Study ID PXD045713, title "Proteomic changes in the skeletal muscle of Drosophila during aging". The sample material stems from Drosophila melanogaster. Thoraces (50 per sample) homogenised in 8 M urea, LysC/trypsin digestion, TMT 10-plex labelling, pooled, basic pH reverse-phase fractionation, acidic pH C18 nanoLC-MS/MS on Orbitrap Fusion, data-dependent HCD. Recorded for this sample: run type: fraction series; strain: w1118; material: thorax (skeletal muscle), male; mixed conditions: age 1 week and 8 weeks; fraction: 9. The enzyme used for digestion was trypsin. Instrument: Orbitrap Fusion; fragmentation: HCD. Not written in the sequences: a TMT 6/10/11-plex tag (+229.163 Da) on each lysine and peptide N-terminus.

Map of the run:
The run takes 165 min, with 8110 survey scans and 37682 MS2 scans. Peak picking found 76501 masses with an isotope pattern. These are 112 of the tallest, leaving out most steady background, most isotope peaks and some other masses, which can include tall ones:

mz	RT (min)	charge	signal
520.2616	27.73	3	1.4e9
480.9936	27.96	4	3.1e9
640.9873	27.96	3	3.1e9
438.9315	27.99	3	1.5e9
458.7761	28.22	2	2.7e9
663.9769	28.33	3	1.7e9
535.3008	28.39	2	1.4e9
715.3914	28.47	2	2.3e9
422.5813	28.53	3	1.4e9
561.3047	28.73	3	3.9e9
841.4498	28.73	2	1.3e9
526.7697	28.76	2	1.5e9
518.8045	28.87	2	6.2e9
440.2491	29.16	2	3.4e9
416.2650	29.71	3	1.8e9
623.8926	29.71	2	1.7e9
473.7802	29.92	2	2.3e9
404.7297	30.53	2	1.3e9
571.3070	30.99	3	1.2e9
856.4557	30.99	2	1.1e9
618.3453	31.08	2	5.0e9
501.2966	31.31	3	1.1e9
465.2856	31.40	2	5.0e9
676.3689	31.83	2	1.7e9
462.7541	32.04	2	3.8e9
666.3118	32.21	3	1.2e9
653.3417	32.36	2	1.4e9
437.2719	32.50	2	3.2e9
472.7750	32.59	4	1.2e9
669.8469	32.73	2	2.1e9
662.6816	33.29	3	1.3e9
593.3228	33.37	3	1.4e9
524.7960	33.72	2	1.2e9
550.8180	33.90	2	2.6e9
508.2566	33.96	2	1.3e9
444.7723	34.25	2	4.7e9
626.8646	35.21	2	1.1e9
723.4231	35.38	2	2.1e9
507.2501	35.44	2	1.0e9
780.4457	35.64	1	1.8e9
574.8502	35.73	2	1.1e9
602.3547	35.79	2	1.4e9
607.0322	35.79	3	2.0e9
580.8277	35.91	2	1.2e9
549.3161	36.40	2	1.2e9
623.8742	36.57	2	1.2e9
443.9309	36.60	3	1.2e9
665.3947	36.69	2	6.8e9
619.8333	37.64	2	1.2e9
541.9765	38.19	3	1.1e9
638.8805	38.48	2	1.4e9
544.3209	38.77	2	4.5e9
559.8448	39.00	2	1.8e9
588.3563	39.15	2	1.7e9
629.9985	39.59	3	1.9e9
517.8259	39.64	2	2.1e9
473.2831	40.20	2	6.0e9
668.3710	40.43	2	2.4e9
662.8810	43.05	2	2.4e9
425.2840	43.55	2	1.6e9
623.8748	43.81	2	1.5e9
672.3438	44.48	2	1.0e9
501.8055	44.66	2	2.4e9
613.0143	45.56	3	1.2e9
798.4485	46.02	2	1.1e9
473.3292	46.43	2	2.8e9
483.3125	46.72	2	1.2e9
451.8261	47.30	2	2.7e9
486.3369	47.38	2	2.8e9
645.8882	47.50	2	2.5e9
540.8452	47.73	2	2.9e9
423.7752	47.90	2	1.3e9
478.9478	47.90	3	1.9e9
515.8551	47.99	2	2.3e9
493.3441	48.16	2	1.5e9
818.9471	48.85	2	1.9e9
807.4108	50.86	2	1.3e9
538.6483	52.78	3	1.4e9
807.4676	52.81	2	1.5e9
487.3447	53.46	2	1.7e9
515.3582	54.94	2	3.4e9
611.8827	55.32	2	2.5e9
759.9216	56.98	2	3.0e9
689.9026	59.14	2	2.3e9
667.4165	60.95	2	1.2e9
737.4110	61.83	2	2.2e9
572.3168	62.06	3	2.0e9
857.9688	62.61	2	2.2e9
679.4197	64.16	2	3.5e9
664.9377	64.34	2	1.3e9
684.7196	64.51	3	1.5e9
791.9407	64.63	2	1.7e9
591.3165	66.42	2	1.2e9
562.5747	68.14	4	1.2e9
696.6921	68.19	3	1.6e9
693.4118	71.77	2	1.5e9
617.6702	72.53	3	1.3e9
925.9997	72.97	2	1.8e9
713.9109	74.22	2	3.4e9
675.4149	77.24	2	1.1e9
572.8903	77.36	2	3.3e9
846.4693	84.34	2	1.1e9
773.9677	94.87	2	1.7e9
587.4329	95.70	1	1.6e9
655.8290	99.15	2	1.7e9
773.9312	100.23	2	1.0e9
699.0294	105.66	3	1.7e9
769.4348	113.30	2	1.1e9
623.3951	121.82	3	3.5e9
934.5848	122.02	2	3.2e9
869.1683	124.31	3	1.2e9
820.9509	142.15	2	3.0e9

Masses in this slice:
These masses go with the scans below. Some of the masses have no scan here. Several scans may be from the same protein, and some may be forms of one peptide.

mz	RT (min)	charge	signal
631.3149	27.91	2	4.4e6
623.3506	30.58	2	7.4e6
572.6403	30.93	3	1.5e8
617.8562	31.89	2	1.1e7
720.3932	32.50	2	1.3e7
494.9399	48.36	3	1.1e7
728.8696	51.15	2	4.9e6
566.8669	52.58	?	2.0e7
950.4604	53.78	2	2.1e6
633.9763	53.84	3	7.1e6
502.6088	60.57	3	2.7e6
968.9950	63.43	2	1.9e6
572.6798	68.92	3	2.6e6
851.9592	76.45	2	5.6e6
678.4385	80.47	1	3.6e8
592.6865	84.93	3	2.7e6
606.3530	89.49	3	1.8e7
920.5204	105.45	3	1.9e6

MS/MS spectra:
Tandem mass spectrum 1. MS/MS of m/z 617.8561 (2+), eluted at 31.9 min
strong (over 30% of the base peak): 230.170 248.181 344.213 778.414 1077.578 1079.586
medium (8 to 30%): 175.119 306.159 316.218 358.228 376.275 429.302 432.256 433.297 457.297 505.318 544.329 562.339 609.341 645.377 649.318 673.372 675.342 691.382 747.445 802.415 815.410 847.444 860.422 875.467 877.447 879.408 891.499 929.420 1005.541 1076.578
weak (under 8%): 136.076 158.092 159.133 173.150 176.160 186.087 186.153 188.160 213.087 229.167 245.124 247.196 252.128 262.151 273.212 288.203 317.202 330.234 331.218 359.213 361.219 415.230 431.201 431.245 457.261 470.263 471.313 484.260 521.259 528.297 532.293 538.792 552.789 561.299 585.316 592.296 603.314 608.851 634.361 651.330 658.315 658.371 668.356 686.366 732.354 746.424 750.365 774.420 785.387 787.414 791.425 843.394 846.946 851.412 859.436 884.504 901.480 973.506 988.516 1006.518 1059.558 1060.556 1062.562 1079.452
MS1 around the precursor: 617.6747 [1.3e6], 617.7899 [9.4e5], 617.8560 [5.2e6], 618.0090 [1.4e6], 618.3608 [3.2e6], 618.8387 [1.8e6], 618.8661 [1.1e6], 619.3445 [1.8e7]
Candidate: NLSEEGK (prob. 0.85); or NISEEGK (prob. 0.10)
Identified fragments for the leading candidate:
230.170 → intact tag
316.218 → a1
344.213 → b1
376.275 → y1
429.302 → a2
433.297 → y2
457.297 → b2
544.329 → b3
562.339 → y3
608.851 → precursor-H2O^2
609.341 → precursor-NH3^2
673.372 → b4
691.382 → y4
774.420 → a5
778.414 → y5
785.387 → b5-NH3
802.415 → b5
859.436 → b6
891.499 → y6
Likely co-fragmented peptide: SQSLTEVSR (2+, m/z 618.35): y1 175.119, y2 262.151, y3 361.219, b3 532.293, b4 645.377, b5 746.424, y7 791.425, b6 875.467

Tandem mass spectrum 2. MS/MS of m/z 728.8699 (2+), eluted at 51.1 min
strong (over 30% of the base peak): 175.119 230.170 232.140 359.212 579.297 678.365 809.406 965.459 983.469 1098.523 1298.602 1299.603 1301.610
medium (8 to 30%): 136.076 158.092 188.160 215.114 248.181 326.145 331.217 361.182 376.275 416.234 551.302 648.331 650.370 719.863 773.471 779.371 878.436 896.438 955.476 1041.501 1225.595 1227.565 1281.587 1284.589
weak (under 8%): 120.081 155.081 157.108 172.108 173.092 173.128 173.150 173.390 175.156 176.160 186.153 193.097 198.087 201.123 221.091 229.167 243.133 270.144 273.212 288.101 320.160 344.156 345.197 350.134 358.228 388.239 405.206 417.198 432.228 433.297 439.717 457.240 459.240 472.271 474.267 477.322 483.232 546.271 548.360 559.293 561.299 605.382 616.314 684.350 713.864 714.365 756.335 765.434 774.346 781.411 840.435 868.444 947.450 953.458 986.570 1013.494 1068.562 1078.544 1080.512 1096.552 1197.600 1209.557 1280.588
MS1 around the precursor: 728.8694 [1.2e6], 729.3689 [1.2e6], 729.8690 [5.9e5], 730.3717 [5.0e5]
Candidate: EGYVMSSIEGR (prob. 0.99)
Identified fragments:
136.076 → imm. Y
157.108 → y1-H2O
158.092 → y1-NH3
173.128 → int. SI-CO
175.119 → y1
193.097 → int. GY-CO
201.123 → int. SI
215.114 → y2-NH3
221.091 → int. GY
230.170 → intact tag
232.140 → y2
243.133 → int. IE
320.160 → int. GYV
331.217 → a1
344.156 → y3-NH3
359.212 → b1
361.182 → y3
388.239 → a2
416.234 → b2
417.198 → int. SSIE
457.240 → y4-NH3
474.267 → y4
551.302 → a3
561.299 → y5
579.297 → b3
648.331 → y6
650.370 → a4
678.365 → b4
719.863 → precursor-H2O^2
779.371 → y7
781.411 → a5
809.406 → b5
868.444 → a6
878.436 → y8
896.438 → b6
955.476 → a7
965.459 → b7-H2O
983.469 → b7
1041.501 → y9
1068.562 → a8
1078.544 → b8-H2O
1080.512 → y10-H2O
1096.552 → b8
1098.523 → y10
1197.600 → a9
1225.595 → b9

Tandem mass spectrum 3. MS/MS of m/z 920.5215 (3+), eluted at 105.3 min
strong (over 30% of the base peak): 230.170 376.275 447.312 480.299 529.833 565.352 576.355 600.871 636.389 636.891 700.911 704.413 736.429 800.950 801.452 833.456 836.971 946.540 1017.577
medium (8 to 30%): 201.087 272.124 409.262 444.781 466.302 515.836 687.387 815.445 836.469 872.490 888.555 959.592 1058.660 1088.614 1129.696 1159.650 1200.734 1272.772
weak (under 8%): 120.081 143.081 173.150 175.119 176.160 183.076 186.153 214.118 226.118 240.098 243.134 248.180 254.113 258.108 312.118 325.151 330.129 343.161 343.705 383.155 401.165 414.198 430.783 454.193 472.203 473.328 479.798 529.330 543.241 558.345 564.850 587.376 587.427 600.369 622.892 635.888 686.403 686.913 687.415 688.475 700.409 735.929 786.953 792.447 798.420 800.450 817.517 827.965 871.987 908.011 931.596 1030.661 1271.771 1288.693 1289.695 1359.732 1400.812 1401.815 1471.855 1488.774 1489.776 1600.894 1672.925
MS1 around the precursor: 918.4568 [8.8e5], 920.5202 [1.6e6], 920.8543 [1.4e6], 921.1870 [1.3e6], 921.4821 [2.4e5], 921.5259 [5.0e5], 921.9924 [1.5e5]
Candidate: KTEAAVAAAEAEAAALEQEAK (prob. 0.99)
Identified fragments:
143.081 → int. AA
183.076 → int. EA-H2O
201.087 → int. EA
214.118 → int. AAA
230.170 → intact tag
240.098 → int. EQ-H2O
243.134 → int. LE
254.113 → int. EAA-H2O
258.108 → int. EQ
272.124 → int. EAA
312.118 → int. EAE-H2O
330.129 → int. EAE
343.161 → int. AAAE
343.705 → y4-H2O^2
376.275 → y1
401.165 → int. AEAE
409.262 → b3^2
444.781 → b4^2
447.312 → y2
480.299 → b5^2
529.833 → b6^2
558.345 → y3-H2O
565.352 → b7^2
576.355 → y3
587.427 → b1
600.871 → b8^2
636.389 → b9^2
636.891 → b9^2+i
686.403 → y4-H2O
687.387 → y4-NH3
688.475 → b2
700.911 → b10^2
704.413 → y4
736.429 → b11^2
800.950 → b12^2
801.452 → b12^2+i
815.445 → y5-H2O
817.517 → b3
833.456 → y5
836.469 → b13^2
836.971 → b13^2+i
871.987 → b14^2
872.490 → b14^2+i
888.555 → b4
931.596 → a5
946.540 → y6
959.592 → b5
1017.577 → y7
1030.661 → a6
1058.660 → b6
1088.614 → y8
1129.696 → b7
1159.650 → y9
1200.734 → b8
1271.771 → b9
1272.772 → b9+i
1288.693 → y10
1289.695 → y10+i
1359.732 → y11
1400.812 → b10
1401.815 → b10+i
1471.855 → b11
1488.774 → y12
1489.776 → y12+i
1600.894 → b12

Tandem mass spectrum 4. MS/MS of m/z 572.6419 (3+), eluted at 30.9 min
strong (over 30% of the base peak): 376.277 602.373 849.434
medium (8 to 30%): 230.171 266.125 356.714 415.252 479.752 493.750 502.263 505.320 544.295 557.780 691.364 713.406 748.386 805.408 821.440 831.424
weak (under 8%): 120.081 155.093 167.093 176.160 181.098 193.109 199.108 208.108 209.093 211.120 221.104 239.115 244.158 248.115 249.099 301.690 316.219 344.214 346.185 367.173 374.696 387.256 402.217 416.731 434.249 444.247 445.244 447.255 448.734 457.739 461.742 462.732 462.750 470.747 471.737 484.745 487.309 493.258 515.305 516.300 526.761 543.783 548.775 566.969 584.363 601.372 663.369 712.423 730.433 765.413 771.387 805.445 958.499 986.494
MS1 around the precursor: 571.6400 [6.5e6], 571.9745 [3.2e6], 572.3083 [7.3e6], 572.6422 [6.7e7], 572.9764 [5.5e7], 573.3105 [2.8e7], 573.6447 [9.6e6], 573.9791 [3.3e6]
Candidate: NAEFGTHQPEK (prob. 0.99)
Identified fragments:
120.081 → imm. F
211.120 → int. TH-CO
221.104 → int. TH-H2O
230.171 → intact tag
239.115 → int. TH
244.158 → y2-H2O^2
266.125 → int. HQ
301.690 → y3^2
316.219 → a1
344.214 → b1
356.714 → y4-H2O^2
367.173 → int. THQ
376.277 → y1
387.256 → a2
415.252 → b2
434.249 → y5^2
484.745 → b7-H2O^2
487.309 → y2-H2O
493.750 → b7^2
505.320 → y2
516.300 → a3
544.295 → b3
548.775 → b8-H2O^2
557.780 → b8^2
566.969 → precursor-NH3^3
584.363 → y3-H2O
602.373 → y3
663.369 → a4
691.364 → b4
712.423 → y4-H2O
713.406 → y4-NH3
730.433 → y4
748.386 → b5
821.440 → a6
831.424 → b6-H2O
849.434 → b6
958.499 → a7
986.494 → b7

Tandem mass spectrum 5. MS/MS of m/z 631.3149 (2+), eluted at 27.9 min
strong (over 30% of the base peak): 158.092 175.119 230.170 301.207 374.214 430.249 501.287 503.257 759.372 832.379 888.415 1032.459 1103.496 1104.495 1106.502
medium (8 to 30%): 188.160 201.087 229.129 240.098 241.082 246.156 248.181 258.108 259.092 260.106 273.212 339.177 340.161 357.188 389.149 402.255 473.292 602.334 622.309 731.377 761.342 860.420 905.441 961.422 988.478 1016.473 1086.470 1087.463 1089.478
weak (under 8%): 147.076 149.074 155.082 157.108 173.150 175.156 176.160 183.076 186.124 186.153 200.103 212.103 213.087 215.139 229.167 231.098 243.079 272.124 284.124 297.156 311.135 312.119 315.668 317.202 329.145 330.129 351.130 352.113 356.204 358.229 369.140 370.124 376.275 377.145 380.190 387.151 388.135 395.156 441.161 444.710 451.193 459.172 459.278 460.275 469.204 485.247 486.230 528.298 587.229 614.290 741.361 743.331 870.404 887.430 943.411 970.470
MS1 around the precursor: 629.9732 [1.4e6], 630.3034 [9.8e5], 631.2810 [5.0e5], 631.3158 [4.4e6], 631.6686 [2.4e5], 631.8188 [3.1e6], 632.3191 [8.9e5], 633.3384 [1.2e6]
Candidate: AEAEEEQAR (prob. 0.99)
Identified fragments:
157.108 → y1-H2O
158.092 → y1-NH3
175.119 → y1
183.076 → int. EA-H2O
200.103 → int. QA
201.087 → int. EA
229.129 → y2-NH3
230.170 → intact tag
231.098 → int. EE-CO
240.098 → int. EQ-H2O
241.082 → int. EE-H2O
246.156 → y2
258.108 → int. EQ
259.092 → int. EE
273.212 → a1
301.207 → b1
311.135 → int. EQA-H2O
312.119 → int. EAE-H2O
329.145 → int. EQA
330.129 → int. EAE
356.204 → y3-H2O
357.188 → y3-NH3
369.140 → int. EEQ-H2O
370.124 → int. EEE-H2O
374.214 → y3
387.151 → int. EEQ
388.135 → int. EEE
402.255 → a2
430.249 → b2
459.172 → int. EAEE
473.292 → a3
485.247 → y4-H2O
486.230 → y4-NH3
501.287 → b3
503.257 → y4
614.290 → y5-H2O
622.309 → precursor-H2O^2
731.377 → a5
741.361 → b5-H2O
743.331 → y6-H2O
759.372 → b5
761.342 → y6
832.379 → y7
860.420 → a6
870.404 → b6-H2O
888.415 → b6
943.411 → y8-H2O
961.422 → y8
988.478 → a7
1016.473 → b7

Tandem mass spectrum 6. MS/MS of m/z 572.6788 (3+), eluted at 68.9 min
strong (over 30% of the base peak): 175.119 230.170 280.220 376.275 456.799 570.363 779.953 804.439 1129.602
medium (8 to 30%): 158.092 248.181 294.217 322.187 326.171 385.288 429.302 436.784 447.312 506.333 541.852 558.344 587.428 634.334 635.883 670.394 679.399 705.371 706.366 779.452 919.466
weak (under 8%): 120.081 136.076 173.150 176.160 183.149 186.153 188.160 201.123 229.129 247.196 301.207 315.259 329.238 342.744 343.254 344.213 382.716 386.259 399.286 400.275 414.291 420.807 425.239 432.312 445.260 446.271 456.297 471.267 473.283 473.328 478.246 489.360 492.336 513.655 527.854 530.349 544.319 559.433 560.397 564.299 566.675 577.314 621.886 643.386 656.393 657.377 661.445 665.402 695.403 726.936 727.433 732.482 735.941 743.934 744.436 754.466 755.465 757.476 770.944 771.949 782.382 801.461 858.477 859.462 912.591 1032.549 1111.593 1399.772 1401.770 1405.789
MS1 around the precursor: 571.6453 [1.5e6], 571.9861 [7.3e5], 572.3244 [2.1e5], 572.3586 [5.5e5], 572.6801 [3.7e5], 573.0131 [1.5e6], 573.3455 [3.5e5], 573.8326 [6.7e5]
Candidate: KPLDVAGMSLAR (prob. 0.99)
Identified fragments:
158.092 → y1-NH3
175.119 → y1
201.123 → int. SL
229.129 → y2-NH3
230.170 → intact tag
294.217 → b1^2
326.171 → int. PLD
342.744 → b2^2
399.286 → b3^2
425.239 → int. PLDV
446.271 → y4
456.799 → b4^2
506.333 → b5^2
541.852 → b6^2
559.433 → a1
566.675 → precursor-H2O^3
570.363 → b7^2
577.314 → y5
587.428 → b1
634.334 → y6
635.883 → b8^2
670.394 → b9-H2O^2
679.399 → b9^2
705.371 → y7
726.936 → b10-H2O^2
727.433 → b10-NH3^2
735.941 → b10^2
804.439 → y8
912.591 → b4
919.466 → y9
1032.549 → y10
1111.593 → y11-H2O
1129.602 → y11

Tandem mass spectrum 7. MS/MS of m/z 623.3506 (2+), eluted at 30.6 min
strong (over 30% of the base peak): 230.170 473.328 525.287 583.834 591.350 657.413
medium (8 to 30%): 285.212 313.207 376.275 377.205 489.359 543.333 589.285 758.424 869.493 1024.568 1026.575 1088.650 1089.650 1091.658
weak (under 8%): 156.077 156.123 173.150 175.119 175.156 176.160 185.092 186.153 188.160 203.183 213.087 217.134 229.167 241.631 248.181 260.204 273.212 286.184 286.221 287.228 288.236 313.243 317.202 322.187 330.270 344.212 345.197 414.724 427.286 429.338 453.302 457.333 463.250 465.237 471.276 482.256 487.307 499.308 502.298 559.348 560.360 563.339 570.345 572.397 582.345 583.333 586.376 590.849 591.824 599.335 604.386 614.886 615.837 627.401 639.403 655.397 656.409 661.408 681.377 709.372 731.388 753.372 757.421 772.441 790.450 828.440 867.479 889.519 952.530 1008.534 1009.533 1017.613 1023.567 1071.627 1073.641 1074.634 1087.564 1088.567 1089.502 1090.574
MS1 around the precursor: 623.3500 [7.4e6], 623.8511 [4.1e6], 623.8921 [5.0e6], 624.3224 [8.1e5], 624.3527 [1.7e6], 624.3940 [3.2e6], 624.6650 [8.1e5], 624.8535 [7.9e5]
Candidate: M[Oxidation]PDPSPK (prob. 0.99)
Identified fragments:
230.170 → intact tag
376.275 → y1
377.205 → b1
473.328 → y2
525.287 → b3-CH4SO
543.333 → y3-NH3
560.360 → y3
589.285 → b3
591.350 → precursor-CH4SO^2
639.403 → y4-H2O
657.413 → y4
709.372 → b5-CH4SO
772.441 → y5
869.493 → y6

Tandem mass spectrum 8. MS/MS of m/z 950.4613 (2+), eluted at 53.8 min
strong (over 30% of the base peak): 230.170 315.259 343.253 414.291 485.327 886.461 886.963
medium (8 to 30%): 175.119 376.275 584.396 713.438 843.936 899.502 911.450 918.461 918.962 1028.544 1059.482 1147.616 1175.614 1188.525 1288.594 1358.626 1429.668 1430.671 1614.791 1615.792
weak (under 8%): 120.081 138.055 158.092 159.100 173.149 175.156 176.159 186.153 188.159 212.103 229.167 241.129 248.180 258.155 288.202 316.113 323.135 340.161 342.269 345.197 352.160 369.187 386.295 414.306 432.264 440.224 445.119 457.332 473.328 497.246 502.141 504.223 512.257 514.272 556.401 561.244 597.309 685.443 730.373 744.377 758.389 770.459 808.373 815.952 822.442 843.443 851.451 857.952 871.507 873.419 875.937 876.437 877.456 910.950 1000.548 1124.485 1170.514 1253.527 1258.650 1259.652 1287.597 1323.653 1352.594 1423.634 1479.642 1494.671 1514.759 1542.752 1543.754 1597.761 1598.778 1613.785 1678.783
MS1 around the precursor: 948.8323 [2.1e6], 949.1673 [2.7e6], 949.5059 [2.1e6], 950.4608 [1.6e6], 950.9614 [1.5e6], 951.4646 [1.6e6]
Candidate: IAAVEGEEFM[Oxidation]QQM[Oxidation]R (prob. 0.99)
Identified fragments:
120.081 → imm. F
158.092 → y1-NH3
175.119 → y1
230.170 → intact tag
258.155 → y2-CH4SO
315.259 → a1
316.113 → int. EGE
343.253 → b1
386.295 → a2
414.291 → b2
457.332 → a3
485.327 → b3
514.272 → y4-CH4SO
556.401 → a4
561.244 → y4-NH3
584.396 → b4
685.443 → a5
713.438 → b5
770.459 → b6
808.373 → y6-CH4SO
871.507 → a7
899.502 → b7
918.461 → precursor-CH4SO^2
918.962 → precursor-CH4SO^2+i
1000.548 → a8
1028.544 → b8
1147.616 → a9
1175.614 → b9
1258.650 → b10-CH4SO
1259.652 → b10-CH4SO+i
1514.759 → b12-CH4SO

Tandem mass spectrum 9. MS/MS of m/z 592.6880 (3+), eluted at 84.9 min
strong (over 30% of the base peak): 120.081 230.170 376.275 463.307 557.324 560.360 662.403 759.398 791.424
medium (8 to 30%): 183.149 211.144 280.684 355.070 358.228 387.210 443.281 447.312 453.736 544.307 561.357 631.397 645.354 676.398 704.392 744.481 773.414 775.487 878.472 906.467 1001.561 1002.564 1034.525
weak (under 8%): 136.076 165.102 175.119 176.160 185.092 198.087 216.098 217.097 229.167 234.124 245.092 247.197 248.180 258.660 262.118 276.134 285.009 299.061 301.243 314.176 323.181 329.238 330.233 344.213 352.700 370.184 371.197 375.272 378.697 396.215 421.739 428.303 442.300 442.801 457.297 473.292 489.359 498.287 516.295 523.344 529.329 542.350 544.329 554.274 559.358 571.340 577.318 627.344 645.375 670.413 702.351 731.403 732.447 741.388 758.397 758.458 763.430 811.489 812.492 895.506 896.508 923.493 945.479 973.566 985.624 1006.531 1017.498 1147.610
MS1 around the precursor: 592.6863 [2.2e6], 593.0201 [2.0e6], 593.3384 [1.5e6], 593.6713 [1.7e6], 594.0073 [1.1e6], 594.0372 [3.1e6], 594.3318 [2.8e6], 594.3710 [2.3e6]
Candidate: VNNFSPLITNAK (prob. 0.99)
Identified fragments:
120.081 → imm. F
230.170 → intact tag
301.243 → a1
329.238 → b1
376.275 → y1
443.281 → b2
447.312 → y2
529.329 → a3
544.329 → y3-NH3
557.324 → b3
561.357 → y3
645.375 → y4-NH3
662.403 → y4
676.398 → a4
704.392 → b4
758.458 → y5-NH3
763.430 → a5
773.414 → b5-H2O
775.487 → y5
791.424 → b5
973.566 → a7
985.624 → y7
1001.561 → b7
1002.564 → b7+i
Likely co-fragmented peptide: QWTNFQLAPSK (3+, m/z 593.34): y2 463.307, b2 544.307, y3 560.360, y4 631.397, b3 645.354, y5 744.481, b4 759.398, b5 906.467, b6 1034.525, b7 1147.610

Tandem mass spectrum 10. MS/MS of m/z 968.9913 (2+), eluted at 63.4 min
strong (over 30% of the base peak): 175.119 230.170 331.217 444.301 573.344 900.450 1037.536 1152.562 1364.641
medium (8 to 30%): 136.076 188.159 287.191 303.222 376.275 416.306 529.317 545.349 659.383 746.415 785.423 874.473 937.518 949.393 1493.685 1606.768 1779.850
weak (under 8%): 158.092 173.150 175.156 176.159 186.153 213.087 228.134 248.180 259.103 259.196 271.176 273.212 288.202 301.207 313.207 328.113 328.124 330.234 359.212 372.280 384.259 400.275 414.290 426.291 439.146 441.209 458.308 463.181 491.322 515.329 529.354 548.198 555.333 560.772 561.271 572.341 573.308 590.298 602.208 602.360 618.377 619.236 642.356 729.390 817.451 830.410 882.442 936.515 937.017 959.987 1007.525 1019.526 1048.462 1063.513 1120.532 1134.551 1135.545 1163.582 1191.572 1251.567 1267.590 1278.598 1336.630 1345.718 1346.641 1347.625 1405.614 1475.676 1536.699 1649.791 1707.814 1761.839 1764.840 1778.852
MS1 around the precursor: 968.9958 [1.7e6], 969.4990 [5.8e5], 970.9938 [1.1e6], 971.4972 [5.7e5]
Candidate: TLEPDDYGASGSGGLLR (prob. 0.99)
Identified fragments:
136.076 → imm. Y
158.092 → y1-NH3
175.119 → y1
213.087 → int. PD
228.134 → int. GGL
230.170 → intact tag
259.103 → int. GSGG
271.176 → y2-NH3
288.202 → y2
303.222 → a1
328.113 → int. PDD
331.217 → b1
384.259 → y3-NH3
416.306 → a2
426.291 → b2-H2O
444.301 → b2
458.308 → y4
515.329 → y5
545.349 → a3
548.198 → int. PDDYG
555.333 → b3-H2O
573.344 → b3
602.360 → y6
619.236 → int. PDDYGA
642.356 → y7-NH3
659.383 → y7
729.390 → y8-NH3
746.415 → y8
785.423 → b5
817.451 → y9
874.473 → y10
882.442 → b6-H2O
900.450 → b6
959.987 → precursor-H2O^2
1019.526 → y11-H2O
1037.536 → y11
1063.513 → b7
1120.532 → b8
1134.551 → y12-H2O
1135.545 → y12-NH3
1152.562 → y12
1163.582 → a9
1191.572 → b9
1267.590 → y13
1278.598 → b10
1346.641 → y14-H2O
1347.625 → y14-NH3
1364.641 → y14
1475.676 → y15-H2O
1493.685 → y15
1536.699 → b14
1606.768 → y16
1649.791 → b15

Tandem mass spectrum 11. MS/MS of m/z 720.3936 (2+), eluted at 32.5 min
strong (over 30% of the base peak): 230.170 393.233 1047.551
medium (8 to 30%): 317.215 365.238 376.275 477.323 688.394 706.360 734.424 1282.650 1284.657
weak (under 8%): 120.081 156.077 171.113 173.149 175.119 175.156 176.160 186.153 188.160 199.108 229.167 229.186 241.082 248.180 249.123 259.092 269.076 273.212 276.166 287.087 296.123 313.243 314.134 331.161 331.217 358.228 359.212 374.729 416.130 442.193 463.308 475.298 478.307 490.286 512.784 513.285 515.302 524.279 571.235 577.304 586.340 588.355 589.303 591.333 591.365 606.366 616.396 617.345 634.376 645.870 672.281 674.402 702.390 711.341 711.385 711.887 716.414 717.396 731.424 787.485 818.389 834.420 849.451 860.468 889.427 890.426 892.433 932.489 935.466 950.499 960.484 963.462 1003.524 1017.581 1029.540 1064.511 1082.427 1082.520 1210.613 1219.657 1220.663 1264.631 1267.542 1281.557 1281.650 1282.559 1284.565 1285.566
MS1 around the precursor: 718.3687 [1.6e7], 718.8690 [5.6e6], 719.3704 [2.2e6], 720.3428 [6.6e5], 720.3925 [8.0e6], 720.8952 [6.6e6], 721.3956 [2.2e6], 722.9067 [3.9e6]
Candidate: YPTDQETK (prob. 0.99)
Identified fragments:
171.113 → int. PT-CO
199.108 → int. PT
230.170 → intact tag
296.123 → int. PTD-H2O
314.134 → int. PTD
365.238 → a1
376.275 → y1
393.233 → b1
442.193 → int. PTDQ
477.323 → y2
490.286 → b2
524.279 → y7^2
571.235 → int. PTDQE
588.355 → y3-H2O
591.333 → b3
606.366 → y3
672.281 → int. PTDQET
706.360 → b4
711.385 → precursor-H2O^2
711.887 → precursor-H2O^2+i
716.414 → y4-H2O
717.396 → y4-NH3
734.424 → y4
834.420 → b5
849.451 → y5
932.489 → y6-H2O
935.466 → a6
950.499 → y6
963.462 → b6
1029.540 → y7-H2O
1047.551 → y7
1064.511 → b7

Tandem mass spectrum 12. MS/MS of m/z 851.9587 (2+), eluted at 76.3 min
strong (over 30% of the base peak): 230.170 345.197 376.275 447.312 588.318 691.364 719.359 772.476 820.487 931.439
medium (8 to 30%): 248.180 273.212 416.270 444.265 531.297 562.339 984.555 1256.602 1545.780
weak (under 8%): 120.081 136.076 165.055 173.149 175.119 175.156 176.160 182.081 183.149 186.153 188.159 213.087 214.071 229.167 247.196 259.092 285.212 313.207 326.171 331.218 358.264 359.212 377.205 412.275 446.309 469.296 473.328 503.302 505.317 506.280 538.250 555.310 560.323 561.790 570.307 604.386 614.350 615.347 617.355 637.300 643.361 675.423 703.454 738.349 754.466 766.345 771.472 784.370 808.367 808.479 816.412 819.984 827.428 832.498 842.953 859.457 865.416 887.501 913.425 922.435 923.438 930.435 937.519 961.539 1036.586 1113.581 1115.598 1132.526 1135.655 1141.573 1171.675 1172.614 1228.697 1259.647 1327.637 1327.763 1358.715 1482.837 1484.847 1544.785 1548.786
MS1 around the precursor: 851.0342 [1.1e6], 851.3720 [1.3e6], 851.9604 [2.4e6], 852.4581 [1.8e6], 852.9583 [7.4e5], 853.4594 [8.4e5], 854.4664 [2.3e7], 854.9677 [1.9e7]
Candidate: DVSGMPDPLDAK (prob. 0.99)
Identified fragments:
213.087 → int. PD
230.170 → intact tag
326.171 → int. DPL
345.197 → b1
358.264 → y1-H2O
376.275 → y1
416.270 → a2
444.265 → b2
447.312 → y2
503.302 → a3
531.297 → b3
538.250 → int. PDPLD
560.323 → a4
562.339 → y3
570.307 → b4-H2O
588.318 → b4
675.423 → y4
691.364 → a5
719.359 → b5
754.466 → y5-H2O
772.476 → y5
816.412 → b6
842.953 → precursor-H2O^2
887.501 → y6
913.425 → b7-H2O
931.439 → b7
984.555 → y7
1113.581 → a9
1115.598 → y8
1141.573 → b9
1172.614 → y9
1256.602 → b10
1259.647 → y10
1327.637 → b11
1358.715 → y11

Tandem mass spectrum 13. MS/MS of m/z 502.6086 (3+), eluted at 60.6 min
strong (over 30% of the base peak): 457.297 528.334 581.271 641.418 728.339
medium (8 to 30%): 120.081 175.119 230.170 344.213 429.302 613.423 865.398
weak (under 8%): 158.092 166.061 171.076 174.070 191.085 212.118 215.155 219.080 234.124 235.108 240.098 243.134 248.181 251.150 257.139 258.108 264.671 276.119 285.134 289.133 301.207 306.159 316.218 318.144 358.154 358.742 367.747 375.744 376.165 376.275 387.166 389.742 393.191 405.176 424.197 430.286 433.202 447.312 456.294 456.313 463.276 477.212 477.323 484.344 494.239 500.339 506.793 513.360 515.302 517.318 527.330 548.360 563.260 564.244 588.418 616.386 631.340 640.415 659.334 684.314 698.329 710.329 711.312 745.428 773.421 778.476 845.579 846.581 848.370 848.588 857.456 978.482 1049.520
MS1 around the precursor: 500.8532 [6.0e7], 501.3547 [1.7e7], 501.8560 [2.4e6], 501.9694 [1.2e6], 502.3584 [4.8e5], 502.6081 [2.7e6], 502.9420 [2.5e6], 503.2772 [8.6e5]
Candidate: NIAIHFSTSMR (prob. 0.99)
Identified fragments:
120.081 → imm. F
158.092 → y1-NH3
175.119 → y1
191.085 → int. SM-CO
219.080 → int. SM
230.170 → intact tag
235.108 → int. FS
251.150 → int. IH
257.139 → int. HF-CO
258.108 → int. STS-H2O
276.119 → int. STS
285.134 → int. HF
289.133 → y2-NH3
306.159 → y2
316.218 → a1
344.213 → b1
376.165 → y3-NH3
389.742 → b5^2
393.191 → y3
424.197 → y7-H2O^2
429.302 → a2
433.202 → y7^2
457.297 → b2
463.276 → b6^2
477.212 → y4-NH3
494.239 → y4
500.339 → a3
506.793 → b7^2
528.334 → b3
563.260 → y5-H2O
564.244 → y5-NH3
581.271 → y5
613.423 → a4
641.418 → b4
710.329 → y6-H2O
711.312 → y6-NH3
728.339 → y6
778.476 → b5
848.370 → y7-NH3
865.398 → y7
978.482 → y8
1049.520 → y9

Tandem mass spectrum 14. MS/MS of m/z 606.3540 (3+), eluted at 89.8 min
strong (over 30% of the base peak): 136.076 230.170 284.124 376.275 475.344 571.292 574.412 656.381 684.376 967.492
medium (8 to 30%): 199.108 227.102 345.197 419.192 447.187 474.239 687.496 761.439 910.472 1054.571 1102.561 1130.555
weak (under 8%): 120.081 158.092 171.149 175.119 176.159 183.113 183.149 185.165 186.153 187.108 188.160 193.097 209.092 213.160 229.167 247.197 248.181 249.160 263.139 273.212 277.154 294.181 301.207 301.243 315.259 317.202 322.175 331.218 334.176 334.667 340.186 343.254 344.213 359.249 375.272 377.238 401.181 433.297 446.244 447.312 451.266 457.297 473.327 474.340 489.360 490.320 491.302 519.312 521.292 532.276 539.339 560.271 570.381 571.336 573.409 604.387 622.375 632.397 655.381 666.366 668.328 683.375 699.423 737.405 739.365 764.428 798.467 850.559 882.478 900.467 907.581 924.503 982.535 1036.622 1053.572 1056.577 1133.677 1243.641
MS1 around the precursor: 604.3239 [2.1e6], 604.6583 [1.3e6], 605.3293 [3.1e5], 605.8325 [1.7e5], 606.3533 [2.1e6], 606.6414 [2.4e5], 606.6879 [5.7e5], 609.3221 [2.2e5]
Candidate: DEPIPEGYIVVK (prob. 0.99)
Identified fragments:
136.076 → imm. Y
185.165 → int. IV-CO
199.108 → int. EP-CO
209.092 → int. EP-H2O
213.160 → int. IV
227.102 → int. EP
230.170 → intact tag
249.160 → int. YI-CO
277.154 → int. YI
284.124 → int. PEG
317.202 → a1
322.175 → int. EPI-H2O
334.176 → int. GYI
340.186 → int. EPI
345.197 → b1
359.249 → y1-NH3
376.275 → y1
446.244 → a2
447.187 → int. PEGY
474.239 → b2
475.344 → y2
560.271 → int. PEGYI
571.292 → b3
574.412 → y3
656.381 → a4
666.366 → b4-H2O
684.376 → b4
687.496 → y4
850.559 → y5
882.478 → a6
907.581 → y6
910.472 → b6
967.492 → b7
1036.622 → y7
1102.561 → a8
1130.555 → b8
1133.677 → y8
1243.641 → b9

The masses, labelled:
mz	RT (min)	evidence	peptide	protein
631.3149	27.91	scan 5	AEAEEEQAR	Strn-Mlck
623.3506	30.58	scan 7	M[Oxidation]PDPSPK	Strn-Mlck
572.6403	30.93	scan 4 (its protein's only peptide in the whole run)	NAEFGTHQPEK	Ank (rests on one peptide)
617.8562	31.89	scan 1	NLSEEGK	Strn-Mlck
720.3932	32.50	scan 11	YPTDQETK	Bub3
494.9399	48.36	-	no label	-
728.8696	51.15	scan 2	EGYVMSSIEGR	Bub3
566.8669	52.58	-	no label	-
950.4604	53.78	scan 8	IAAVEGEEFM[Oxidation]QQM[Oxidation]R	Strn-Mlck
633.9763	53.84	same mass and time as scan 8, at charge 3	IAAVEGEEFM[Oxidation]QQM[Oxidation]R	Strn-Mlck
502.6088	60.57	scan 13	NIAIHFSTSMR	Strn-Mlck
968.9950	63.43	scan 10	TLEPDDYGASGSGGLLR	Doa
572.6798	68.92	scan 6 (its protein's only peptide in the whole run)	KPLDVAGMSLAR	Dh44 (rests on one peptide)
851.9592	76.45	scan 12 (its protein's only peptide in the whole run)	DVSGMPDPLDAK	Ncc69 (rests on one peptide)
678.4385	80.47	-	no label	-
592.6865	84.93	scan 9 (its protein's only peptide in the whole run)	VNNFSPLITNAK	Nup153 (rests on one peptide)
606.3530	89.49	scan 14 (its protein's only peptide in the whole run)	DEPIPEGYIVVK	promL (rests on one peptide)
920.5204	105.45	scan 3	KTEAAVAAAEAEAAALEQEAK	Doa

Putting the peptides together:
- Scans 1, 5, 7, 8 and 13: 5 peptides of Stretchin-Mlck, isoform R (Strn-Mlck, A1ZA73). These scans cover residues 416-429, 689-697, 762-768, 960-966 and 1243-1253 of its 1918 residues.
- Scans 2 and 11: 2 peptides of Mitotic checkpoint protein BUB3 (Bub3, Q9XYF7). These scans cover residues 192-202 and 317-324 of its 326 residues.
- Scans 3 and 10: 2 peptides of dual-specificity kinase (Doa, Q86B72). These scans cover residues 305-321 and 534-554 of its 1229 residues.